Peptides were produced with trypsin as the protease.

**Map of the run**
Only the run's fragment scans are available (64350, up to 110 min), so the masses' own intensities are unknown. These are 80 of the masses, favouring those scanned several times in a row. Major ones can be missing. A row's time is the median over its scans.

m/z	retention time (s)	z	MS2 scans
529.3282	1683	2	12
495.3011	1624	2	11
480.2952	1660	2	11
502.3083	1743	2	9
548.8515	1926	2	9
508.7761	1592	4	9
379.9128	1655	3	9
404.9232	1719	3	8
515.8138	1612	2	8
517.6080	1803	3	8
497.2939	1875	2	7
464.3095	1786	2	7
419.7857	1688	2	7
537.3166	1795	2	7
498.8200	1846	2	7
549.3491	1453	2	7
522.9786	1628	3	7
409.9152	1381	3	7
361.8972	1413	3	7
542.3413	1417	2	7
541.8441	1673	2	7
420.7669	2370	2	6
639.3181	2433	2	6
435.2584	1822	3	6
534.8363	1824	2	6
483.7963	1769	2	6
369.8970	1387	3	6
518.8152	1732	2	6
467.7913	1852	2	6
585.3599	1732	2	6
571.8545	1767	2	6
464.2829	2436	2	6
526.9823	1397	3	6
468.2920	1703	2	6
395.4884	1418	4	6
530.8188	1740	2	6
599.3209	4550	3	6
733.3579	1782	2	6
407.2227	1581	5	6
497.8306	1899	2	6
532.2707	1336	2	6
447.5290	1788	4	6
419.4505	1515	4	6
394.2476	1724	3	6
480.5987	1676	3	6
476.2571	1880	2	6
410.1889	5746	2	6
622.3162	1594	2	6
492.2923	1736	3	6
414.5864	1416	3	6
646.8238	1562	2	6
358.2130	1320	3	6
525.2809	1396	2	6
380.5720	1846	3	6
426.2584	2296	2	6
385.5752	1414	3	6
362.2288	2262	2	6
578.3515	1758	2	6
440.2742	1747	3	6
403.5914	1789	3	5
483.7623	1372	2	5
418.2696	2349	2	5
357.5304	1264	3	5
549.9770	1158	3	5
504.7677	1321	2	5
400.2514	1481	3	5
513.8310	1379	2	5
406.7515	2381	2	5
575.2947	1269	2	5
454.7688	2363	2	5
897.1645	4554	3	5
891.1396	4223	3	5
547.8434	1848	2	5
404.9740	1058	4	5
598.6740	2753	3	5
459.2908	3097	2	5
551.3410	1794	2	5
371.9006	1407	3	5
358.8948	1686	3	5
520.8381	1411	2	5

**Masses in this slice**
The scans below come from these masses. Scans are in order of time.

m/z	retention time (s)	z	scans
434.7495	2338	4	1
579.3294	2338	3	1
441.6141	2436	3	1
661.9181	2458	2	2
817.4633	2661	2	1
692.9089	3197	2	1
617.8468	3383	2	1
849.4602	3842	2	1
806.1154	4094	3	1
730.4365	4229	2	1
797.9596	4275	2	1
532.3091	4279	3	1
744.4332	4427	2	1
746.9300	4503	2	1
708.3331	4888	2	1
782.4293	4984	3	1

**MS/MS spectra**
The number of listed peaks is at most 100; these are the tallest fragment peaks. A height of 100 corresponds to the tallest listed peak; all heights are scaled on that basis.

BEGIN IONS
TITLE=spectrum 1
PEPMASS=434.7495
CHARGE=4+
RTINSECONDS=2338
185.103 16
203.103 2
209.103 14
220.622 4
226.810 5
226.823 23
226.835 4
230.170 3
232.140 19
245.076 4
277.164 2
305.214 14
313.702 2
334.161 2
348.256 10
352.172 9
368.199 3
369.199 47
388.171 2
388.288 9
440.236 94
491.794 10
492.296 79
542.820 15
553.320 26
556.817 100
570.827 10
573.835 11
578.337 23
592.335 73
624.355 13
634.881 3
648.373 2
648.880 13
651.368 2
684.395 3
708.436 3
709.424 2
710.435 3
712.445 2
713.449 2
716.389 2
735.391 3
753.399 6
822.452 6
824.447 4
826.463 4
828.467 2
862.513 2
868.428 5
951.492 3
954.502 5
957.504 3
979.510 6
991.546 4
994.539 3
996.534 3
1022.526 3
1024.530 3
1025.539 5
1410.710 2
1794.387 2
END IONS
First choice: [TMTpro]-MK[TMTpro]DEAIAHGR
Confidence in the match: almost certain, 99%
Ion assignments: 185.103 y3^2 | 209.103 int AH | 220.622 y4^2 | 232.140 y2 | 245.076 int DE | 277.164 y5^2 | 305.214 intact tag | 352.172 y3-NH3 | 368.199 y7-H2O^2 | 369.199 y3 | 440.236 y4 | 492.296 b3^2 | 553.320 y5 | 556.817 b4^2 | 592.335 b5^2 | 624.355 y6 | 648.880 b6^2 | 684.395 b7^2 | 735.391 y7-H2O | 753.399 y7 | 868.428 y8

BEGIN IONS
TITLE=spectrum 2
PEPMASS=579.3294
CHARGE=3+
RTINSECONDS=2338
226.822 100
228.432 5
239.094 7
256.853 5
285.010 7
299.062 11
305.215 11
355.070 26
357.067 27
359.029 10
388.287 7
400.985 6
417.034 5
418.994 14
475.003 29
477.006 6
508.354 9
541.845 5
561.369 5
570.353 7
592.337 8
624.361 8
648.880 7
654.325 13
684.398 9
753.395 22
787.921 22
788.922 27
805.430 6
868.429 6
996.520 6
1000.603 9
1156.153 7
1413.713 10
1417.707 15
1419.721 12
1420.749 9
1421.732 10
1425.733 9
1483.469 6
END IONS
The same neutral mass as scan 1, in a different charge state and at about the same time. Recurring here: that scan's b5^2, b6^2, b7^2, y6, y7 and y8.
First choice: [TMTpro]-MK[TMTpro]DEAIAHGR
Confidence in the match: highly likely, 90%
Ion assignments: 305.215 intact tag | 592.337 b5^2 | 624.361 y6 | 648.880 b6^2 | 684.398 b7^2 | 753.395 y7 | 868.429 y8

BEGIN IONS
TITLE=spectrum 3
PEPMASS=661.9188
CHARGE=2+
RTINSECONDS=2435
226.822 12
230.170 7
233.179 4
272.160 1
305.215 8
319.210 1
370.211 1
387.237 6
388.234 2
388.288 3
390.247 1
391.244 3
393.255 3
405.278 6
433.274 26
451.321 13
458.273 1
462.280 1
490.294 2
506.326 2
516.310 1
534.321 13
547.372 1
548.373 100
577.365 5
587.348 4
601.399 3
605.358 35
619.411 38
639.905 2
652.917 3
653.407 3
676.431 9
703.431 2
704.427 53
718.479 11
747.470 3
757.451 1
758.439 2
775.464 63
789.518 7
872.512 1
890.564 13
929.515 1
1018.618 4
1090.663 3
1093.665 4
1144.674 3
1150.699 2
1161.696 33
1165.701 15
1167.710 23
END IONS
First choice: [TMTpro]-QTAVAPK[TMTpro]
Confidence in the match: almost certain, 99%
Ion assignments: 272.160 int TAV | 305.215 intact tag | 405.278 a1 | 433.274 b1 | 451.321 y1 | 506.326 a2 | 516.310 b2-H2O | 534.321 b2 | 548.373 y2 | 577.365 a3 | 587.348 b3-H2O | 601.399 y3-H2O | 605.358 b3 | 619.411 y3 | 652.917 p-H2O^2 | 653.407 p-NH3^2 | 676.431 a4 | 704.427 b4 | 718.479 y4 | 747.470 a5 | 757.451 b5-H2O | 758.439 b5-NH3 | 775.464 b5 | 789.518 y5 | 872.512 b6 | 890.564 y6

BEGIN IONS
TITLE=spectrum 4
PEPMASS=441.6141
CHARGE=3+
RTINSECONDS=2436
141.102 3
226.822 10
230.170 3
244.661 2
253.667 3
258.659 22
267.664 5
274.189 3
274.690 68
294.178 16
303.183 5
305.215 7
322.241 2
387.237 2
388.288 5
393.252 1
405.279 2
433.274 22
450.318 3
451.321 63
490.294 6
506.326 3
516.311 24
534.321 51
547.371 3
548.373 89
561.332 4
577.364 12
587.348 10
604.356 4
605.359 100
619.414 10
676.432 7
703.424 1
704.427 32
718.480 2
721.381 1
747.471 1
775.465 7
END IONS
Same neutral mass as scan 3, at another charge and at about the same time. The peaks in common include scan 3's b2, b3, b4, b5, y1, y2, y3 and y4.
First choice: [TMTpro]-QTAVAPK[TMTpro]
Confidence in the match: almost certain, 99%
Ion assignments: 274.690 y2^2 | 305.215 intact tag | 405.279 a1 | 433.274 b1 | 451.321 y1 | 506.326 a2 | 516.311 b2-H2O | 534.321 b2 | 548.373 y2 | 577.364 a3 | 587.348 b3-H2O | 605.359 b3 | 619.414 y3 | 676.432 a4 | 704.427 b4 | 718.480 y4 | 747.471 a5 | 775.465 b5

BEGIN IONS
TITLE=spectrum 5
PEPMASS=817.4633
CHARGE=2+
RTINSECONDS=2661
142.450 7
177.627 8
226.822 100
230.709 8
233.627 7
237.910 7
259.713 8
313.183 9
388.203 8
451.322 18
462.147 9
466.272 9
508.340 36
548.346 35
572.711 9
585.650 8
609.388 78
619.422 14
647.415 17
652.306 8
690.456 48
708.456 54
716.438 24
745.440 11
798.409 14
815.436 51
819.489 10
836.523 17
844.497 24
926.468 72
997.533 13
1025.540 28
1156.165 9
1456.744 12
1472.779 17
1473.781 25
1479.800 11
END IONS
First choice: [TMTpro]-SRVC[Trioxidation]QVTGK[TMTpro]
Confidence in the match: highly likely, 90%
Ion assignments: 451.322 y1 | 508.340 y2 | 548.346 b2 | 609.388 y3 | 619.422 a3 | 647.415 b3 | 708.456 y4 | 798.409 b4 | 819.489 y5-NH3 | 836.523 y5 | 926.468 b5 | 1025.540 b6

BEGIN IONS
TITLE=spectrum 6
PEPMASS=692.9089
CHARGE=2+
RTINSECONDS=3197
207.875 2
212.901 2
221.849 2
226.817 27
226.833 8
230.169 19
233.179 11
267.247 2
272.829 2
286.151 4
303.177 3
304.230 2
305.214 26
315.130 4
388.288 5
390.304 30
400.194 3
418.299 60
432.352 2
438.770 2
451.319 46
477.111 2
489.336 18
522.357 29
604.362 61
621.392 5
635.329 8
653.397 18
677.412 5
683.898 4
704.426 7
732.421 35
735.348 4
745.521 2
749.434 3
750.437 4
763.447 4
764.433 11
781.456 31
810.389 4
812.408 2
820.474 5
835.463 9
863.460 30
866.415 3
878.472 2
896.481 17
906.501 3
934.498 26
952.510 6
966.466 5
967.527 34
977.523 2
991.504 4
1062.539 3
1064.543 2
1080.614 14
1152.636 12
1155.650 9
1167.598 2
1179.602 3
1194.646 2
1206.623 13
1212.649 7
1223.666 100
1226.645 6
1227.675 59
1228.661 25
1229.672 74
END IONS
First choice: [TMTpro]-IADQMAK[TMTpro]
Confidence in the match: almost certain, 99%
Ion assignments: 305.214 intact tag | 315.130 int ADQ | 390.304 a1 | 418.299 b1 | 451.319 y1 | 489.336 b2 | 522.357 y2 | 604.362 b3 | 653.397 y3 | 683.898 p-H2O^2 | 704.426 a4 | 732.421 b4 | 763.447 y4-H2O | 764.433 y4-NH3 | 781.456 y4 | 835.463 a5 | 863.460 b5 | 878.472 y5-H2O | 896.481 y5 | 906.501 a6 | 934.498 b6 | 967.527 y6
Likely also present: [TMTpro]-ITTEAFNQR/2 at m/z 692.38, with 303.177 y2 | 635.329 y5 | 749.434 b4 | 820.474 b5 | 966.466 y8

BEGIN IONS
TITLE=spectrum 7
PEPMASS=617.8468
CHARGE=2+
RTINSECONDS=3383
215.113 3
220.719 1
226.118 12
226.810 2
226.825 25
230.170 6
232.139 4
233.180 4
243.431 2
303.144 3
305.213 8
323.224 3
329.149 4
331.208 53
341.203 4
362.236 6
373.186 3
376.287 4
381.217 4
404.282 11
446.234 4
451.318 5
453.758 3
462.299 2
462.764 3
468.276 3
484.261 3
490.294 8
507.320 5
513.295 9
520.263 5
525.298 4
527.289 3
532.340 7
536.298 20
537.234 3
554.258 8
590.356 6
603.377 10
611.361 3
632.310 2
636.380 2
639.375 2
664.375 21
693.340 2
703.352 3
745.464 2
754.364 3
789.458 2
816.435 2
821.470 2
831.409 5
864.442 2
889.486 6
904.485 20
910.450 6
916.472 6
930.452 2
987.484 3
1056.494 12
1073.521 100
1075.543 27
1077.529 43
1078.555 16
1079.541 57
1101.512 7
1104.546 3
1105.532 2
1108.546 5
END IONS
First choice: [TMTpro]-VQAWDVGR
Confidence in the match: almost certain, 99%
Ion assignments: 215.113 y2-NH3 | 232.139 y2 | 305.213 intact tag | 331.208 y3 | 376.287 a1 | 404.282 b1 | 446.234 y4 | 532.340 b2 | 603.377 b3 | 632.310 y5 | 703.352 y6 | 789.458 b4 | 831.409 y7 | 904.485 b5

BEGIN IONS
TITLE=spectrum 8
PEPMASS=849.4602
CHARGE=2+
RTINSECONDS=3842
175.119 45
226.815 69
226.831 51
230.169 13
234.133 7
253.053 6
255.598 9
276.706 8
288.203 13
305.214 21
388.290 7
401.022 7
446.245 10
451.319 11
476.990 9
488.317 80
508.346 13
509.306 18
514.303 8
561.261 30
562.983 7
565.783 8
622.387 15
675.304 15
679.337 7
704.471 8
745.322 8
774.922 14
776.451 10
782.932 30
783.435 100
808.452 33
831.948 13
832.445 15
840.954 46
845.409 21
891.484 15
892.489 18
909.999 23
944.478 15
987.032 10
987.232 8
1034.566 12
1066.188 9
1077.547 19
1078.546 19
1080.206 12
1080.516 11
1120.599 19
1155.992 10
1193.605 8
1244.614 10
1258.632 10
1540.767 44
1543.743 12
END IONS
First choice: no confident match

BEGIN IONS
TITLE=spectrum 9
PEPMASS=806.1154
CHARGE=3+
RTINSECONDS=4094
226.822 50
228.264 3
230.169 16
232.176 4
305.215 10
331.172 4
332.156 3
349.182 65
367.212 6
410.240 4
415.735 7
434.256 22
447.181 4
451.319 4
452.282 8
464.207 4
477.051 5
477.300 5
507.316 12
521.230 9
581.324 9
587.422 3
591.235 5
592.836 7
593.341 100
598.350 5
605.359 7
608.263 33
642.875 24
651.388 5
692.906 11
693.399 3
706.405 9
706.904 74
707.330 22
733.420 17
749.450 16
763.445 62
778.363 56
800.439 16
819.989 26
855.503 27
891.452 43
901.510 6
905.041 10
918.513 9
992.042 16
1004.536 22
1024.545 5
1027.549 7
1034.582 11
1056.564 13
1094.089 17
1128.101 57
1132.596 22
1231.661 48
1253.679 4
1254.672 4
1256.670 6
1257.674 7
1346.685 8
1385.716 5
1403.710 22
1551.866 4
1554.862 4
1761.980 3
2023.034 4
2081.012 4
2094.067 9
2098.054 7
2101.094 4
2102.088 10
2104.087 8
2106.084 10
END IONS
First choice: [TMTpro]-EFK[TMTpro]GDVQLIAVSGDSSR
Confidence in the match: almost certain, 99%
Ion assignments: 305.215 intact tag | 331.172 y3-H2O | 332.156 y3-NH3 | 349.182 y3 | 434.256 b1 | 447.181 y4-NH3 | 464.207 y4 | 507.316 b3^2 | 521.230 y5 | 581.324 b2 | 591.235 y6-NH3 | 593.341 b5^2 | 605.359 int K[TMTpro]GD | 608.263 y6 | 642.875 b6^2 | 706.904 b7^2 | 707.330 y7 | 763.445 b8^2 | 778.363 y8 | 800.439 p-NH3^3 | 819.989 b9^2 | 855.503 b10^2 | 891.452 y9 | 905.041 b11^2 | 918.513 y15^2 | 992.042 y16^2 | 1004.536 y10 | 1034.582 b14^2 | 1132.596 y11 | 1231.661 y12 | 1346.685 y13 | 1403.710 y14

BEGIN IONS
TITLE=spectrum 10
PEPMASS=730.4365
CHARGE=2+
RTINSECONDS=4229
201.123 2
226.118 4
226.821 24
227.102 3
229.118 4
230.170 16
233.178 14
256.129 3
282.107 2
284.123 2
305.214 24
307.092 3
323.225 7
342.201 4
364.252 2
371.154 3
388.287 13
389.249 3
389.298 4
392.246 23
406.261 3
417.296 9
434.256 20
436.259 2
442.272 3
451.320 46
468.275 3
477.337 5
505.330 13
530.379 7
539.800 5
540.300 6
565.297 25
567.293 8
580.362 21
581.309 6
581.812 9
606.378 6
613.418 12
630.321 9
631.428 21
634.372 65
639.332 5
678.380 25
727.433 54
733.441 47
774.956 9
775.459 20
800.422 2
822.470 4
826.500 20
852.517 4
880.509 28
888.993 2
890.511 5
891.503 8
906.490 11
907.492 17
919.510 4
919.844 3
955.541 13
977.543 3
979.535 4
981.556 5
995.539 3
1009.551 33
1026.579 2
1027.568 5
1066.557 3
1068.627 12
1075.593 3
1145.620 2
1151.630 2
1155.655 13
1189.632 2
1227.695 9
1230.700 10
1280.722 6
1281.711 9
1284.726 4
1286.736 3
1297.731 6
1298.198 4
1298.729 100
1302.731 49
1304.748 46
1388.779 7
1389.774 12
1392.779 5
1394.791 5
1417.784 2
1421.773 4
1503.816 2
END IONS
First choice: [TMTpro]-SLEVFEK[TMTpro]
Confidence in the match: almost certain, 99%
Ion assignments: 305.214 intact tag | 342.201 int LEV | 364.252 a1 | 392.246 b1 | 451.320 y1 | 477.337 a2 | 505.330 b2 | 580.362 y2 | 606.378 a3 | 634.372 b3 | 727.433 y3 | 733.441 b4 | 826.500 y4 | 852.517 a5 | 880.509 b5 | 955.541 y5 | 981.556 a6 | 1009.551 b6 | 1068.627 y6

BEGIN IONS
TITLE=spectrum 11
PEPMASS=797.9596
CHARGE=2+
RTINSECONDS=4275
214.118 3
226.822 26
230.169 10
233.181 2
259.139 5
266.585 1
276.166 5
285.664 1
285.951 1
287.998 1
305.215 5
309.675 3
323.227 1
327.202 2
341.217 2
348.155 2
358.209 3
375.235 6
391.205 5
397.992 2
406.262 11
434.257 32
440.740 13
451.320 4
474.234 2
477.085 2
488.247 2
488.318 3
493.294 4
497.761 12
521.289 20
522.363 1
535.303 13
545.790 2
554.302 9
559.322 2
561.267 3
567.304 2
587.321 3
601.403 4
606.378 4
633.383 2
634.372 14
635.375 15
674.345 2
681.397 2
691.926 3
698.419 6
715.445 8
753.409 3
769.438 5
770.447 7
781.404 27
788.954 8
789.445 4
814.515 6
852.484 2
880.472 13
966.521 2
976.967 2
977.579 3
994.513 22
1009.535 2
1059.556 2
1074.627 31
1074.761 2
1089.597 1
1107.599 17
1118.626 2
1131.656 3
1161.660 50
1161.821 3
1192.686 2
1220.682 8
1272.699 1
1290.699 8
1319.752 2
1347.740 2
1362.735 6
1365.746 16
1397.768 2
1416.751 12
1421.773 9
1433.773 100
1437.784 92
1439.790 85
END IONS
First choice: [TMTpro]-ESPYVNLIVTR
Confidence in the match: almost certain, 99%
Ion assignments: 259.139 y2-NH3 | 276.166 y2 | 305.215 intact tag | 327.202 int VNL | 341.217 int NLI | 348.155 int SPY | 358.209 y3-NH3 | 375.235 y3 | 406.262 a1 | 434.257 b1 | 474.234 int PYVN | 488.318 y4 | 493.294 a2 | 521.289 b2 | 587.321 int PYVNL | 601.403 y5 | 698.419 y6-NH3 | 715.445 y6 | 753.409 a4 | 781.404 b4 | 788.954 p-H2O^2 | 789.445 p-NH3^2 | 814.515 y7 | 880.472 b5 | 966.521 a6 | 977.579 y8 | 994.513 b6 | 1074.627 y9 | 1089.597 b7-H2O | 1107.599 b7 | 1161.660 y10 | 1192.686 a8 | 1220.682 b8 | 1319.752 b9

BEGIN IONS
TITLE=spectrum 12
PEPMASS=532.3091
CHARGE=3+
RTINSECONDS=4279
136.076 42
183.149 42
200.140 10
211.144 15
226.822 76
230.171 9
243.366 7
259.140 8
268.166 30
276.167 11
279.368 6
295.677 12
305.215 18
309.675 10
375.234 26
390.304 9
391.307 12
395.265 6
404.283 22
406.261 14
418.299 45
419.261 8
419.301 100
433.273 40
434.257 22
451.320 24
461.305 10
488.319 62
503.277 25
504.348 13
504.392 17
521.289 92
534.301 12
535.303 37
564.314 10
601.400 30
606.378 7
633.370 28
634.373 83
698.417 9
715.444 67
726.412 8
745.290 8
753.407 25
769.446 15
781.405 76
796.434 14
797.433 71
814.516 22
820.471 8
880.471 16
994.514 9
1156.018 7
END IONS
The same neutral mass as scan 11, at another charge and at about the same time. Shared peaks include scan 11's b5, b6, y2, y3, y4, y5, y6 and y7.
First choice: [TMTpro]-ESPYVNLIVTR
Confidence in the match: almost certain, 99%
Ion assignments: 136.076 Imm-Y | 259.140 y2-NH3 | 276.167 y2 | 305.215 intact tag | 375.234 y3 | 406.261 a1 | 434.257 b1 | 488.319 y4 | 503.277 b2-H2O | 521.289 b2 | 601.400 y5 | 698.417 y6-NH3 | 715.444 y6 | 753.407 a4 | 781.405 b4 | 814.516 y7 | 880.471 b5 | 994.514 b6

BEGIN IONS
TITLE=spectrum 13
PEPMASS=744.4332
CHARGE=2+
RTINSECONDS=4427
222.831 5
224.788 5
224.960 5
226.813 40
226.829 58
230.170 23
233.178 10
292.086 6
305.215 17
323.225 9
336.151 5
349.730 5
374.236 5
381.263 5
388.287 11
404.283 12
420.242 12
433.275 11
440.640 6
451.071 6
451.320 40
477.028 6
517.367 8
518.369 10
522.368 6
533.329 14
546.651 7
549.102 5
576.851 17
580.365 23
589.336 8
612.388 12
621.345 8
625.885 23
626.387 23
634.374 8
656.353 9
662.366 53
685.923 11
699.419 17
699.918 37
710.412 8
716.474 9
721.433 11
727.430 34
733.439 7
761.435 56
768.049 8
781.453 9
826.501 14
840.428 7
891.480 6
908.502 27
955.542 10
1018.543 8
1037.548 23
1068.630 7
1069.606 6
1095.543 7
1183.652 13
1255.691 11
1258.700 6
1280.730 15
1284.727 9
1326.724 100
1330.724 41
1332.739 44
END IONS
Against scan 10, this peptide measures about 27.99 Da heavier. Recurring here: scan 10's y1, y2, y3, y4, y5 and y6. Shifted by that mass: scan 10's b1 to 420.242, b2 to 533.329, b3 to 662.366, b4 to 761.435, b5 to 908.502.
First choice: [TMTpro]-S[Formyl]LEVFEK[TMTpro]
Confidence in the match: highly likely, 90%
Ion assignments: 305.215 intact tag | 420.242 b1 | 451.320 y1 | 533.329 b2 | 580.365 y2 | 634.374 a3 | 662.366 b3 | 710.412 y3-NH3 | 727.430 y3 | 733.439 a4 | 761.435 b4 | 826.501 y4 | 908.502 b5 | 955.542 y5 | 1037.548 b6 | 1068.630 y6

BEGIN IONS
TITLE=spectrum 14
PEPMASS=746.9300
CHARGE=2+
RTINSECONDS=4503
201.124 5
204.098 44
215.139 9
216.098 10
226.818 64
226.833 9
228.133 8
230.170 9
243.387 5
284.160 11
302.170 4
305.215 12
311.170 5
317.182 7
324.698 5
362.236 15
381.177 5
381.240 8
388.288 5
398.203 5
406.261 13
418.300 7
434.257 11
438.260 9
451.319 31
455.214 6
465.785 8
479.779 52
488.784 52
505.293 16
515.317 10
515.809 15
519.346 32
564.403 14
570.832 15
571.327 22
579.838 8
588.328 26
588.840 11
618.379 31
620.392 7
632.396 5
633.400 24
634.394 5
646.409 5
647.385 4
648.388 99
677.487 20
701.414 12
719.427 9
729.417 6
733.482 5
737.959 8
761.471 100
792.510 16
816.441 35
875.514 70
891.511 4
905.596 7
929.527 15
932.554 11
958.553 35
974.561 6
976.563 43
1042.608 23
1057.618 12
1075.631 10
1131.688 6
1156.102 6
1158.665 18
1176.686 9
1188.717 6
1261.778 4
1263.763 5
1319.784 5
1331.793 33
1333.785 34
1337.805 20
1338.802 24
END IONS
First choice: [TMTpro]-TIELNTVTLGQ
Confidence in the match: almost certain, 99%
Ion assignments: 204.098 y2 | 284.160 int TVT-H2O | 302.170 int TVT | 305.215 intact tag | 317.182 y3 | 406.261 b1 | 519.346 b2 | 620.392 a3 | 648.388 b3 | 733.482 a4 | 761.471 b4 | 875.514 b5 | 958.553 b6-H2O | 976.563 b6 | 1057.618 b7-H2O | 1075.631 b7 | 1158.665 b8-H2O | 1176.686 b8

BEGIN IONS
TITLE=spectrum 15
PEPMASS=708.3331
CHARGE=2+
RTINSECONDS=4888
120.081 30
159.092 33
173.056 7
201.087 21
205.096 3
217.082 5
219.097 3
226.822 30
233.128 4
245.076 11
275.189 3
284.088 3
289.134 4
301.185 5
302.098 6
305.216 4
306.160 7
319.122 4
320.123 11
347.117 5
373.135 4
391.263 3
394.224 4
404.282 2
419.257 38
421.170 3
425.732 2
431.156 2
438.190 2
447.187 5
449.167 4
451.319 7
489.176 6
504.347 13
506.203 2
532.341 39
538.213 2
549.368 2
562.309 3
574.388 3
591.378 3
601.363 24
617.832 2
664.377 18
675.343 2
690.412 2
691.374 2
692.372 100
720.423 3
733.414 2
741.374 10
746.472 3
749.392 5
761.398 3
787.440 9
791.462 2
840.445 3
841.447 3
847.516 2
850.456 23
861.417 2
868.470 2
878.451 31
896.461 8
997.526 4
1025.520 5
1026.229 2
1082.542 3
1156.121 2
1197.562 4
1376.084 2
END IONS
First choice: [TMTpro]-NIC[Carbamidomethyl]WFGDEA
Confidence in the match: almost certain, 99%
Ion assignments: 120.081 Imm-F | 159.092 Imm-W | 173.056 int GD | 201.087 y2-H2O | 205.096 int FG | 217.082 int DE-CO | 219.097 y2 | 245.076 int DE | 284.088 int GDE-H2O | 302.098 int GDE | 305.216 intact tag | 319.122 int C[Carbamidomethyl]W-CO | 320.123 int FGD | 347.117 int C[Carbamidomethyl]W | 373.135 y4-H2O | 391.263 a1 | 419.257 b1 | 449.167 int FGDE | 504.347 a2 | 506.203 int WFGD | 532.341 b2 | 538.213 y5 | 664.377 a3 | 675.343 b3-NH3 | 692.372 b3 | 850.456 a4 | 861.417 b4-NH3 | 878.451 b4 | 997.526 a5 | 1025.520 b5 | 1082.542 b6 | 1197.562 b7

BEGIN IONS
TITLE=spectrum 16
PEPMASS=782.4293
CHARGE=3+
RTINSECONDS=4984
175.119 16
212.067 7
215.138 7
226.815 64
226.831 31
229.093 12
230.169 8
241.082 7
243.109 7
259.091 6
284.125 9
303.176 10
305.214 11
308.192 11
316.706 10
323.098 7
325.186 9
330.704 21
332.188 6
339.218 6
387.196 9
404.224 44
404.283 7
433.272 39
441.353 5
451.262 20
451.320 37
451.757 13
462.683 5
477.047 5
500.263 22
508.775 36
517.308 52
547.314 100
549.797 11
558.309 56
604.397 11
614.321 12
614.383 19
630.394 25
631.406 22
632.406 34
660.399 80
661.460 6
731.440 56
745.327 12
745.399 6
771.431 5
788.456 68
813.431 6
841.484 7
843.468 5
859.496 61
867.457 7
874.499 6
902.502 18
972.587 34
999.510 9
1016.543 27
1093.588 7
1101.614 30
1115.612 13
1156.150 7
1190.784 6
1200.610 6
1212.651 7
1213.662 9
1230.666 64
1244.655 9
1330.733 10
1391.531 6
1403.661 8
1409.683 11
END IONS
First choice: [TMTpro]-QNLQNNVEELQTIITQR
Confidence in the match: almost certain, 99%
Ion assignments: 175.119 y1 | 215.138 int TI | 229.093 int NN | 241.082 int EE-H2O | 243.109 int QN | 259.091 int EE | 303.176 y2 | 305.214 intact tag | 387.196 y3-NH3 | 404.224 y3 | 433.272 b1 | 517.308 y4 | 547.314 b2 | 630.394 y5 | 632.406 a3 | 660.399 b3 | 731.440 y6 | 771.431 b4-NH3 | 788.456 b4 | 841.484 y7-H2O | 859.496 y7 | 874.499 a5 | 902.502 b5 | 972.587 y8 | 999.510 b6-NH3 | 1016.543 b6 | 1101.614 y9 | 1115.612 b7 | 1212.651 y10-H2O | 1213.662 y10-H2O 13C | 1230.666 y10 | 1244.655 b8

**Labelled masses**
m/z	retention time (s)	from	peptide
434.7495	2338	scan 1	[TMTpro]-MK[TMTpro]DEAIAHGR
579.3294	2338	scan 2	[TMTpro]-MK[TMTpro]DEAIAHGR
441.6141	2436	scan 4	[TMTpro]-QTAVAPK[TMTpro]
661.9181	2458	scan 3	[TMTpro]-QTAVAPK[TMTpro]
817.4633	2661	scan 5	[TMTpro]-SRVC[Trioxidation]QVTGK[TMTpro]
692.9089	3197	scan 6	[TMTpro]-IADQMAK[TMTpro]
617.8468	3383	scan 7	[TMTpro]-VQAWDVGR
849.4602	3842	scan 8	unlabelled
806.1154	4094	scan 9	[TMTpro]-EFK[TMTpro]GDVQLIAVSGDSSR
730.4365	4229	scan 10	[TMTpro]-SLEVFEK[TMTpro]
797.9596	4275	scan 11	[TMTpro]-ESPYVNLIVTR
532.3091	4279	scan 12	[TMTpro]-ESPYVNLIVTR
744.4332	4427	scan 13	[TMTpro]-S[Formyl]LEVFEK[TMTpro]
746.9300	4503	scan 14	[TMTpro]-TIELNTVTLGQ
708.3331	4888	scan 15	[TMTpro]-NIC[Carbamidomethyl]WFGDEA
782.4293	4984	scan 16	[TMTpro]-QNLQNNVEELQTIITQR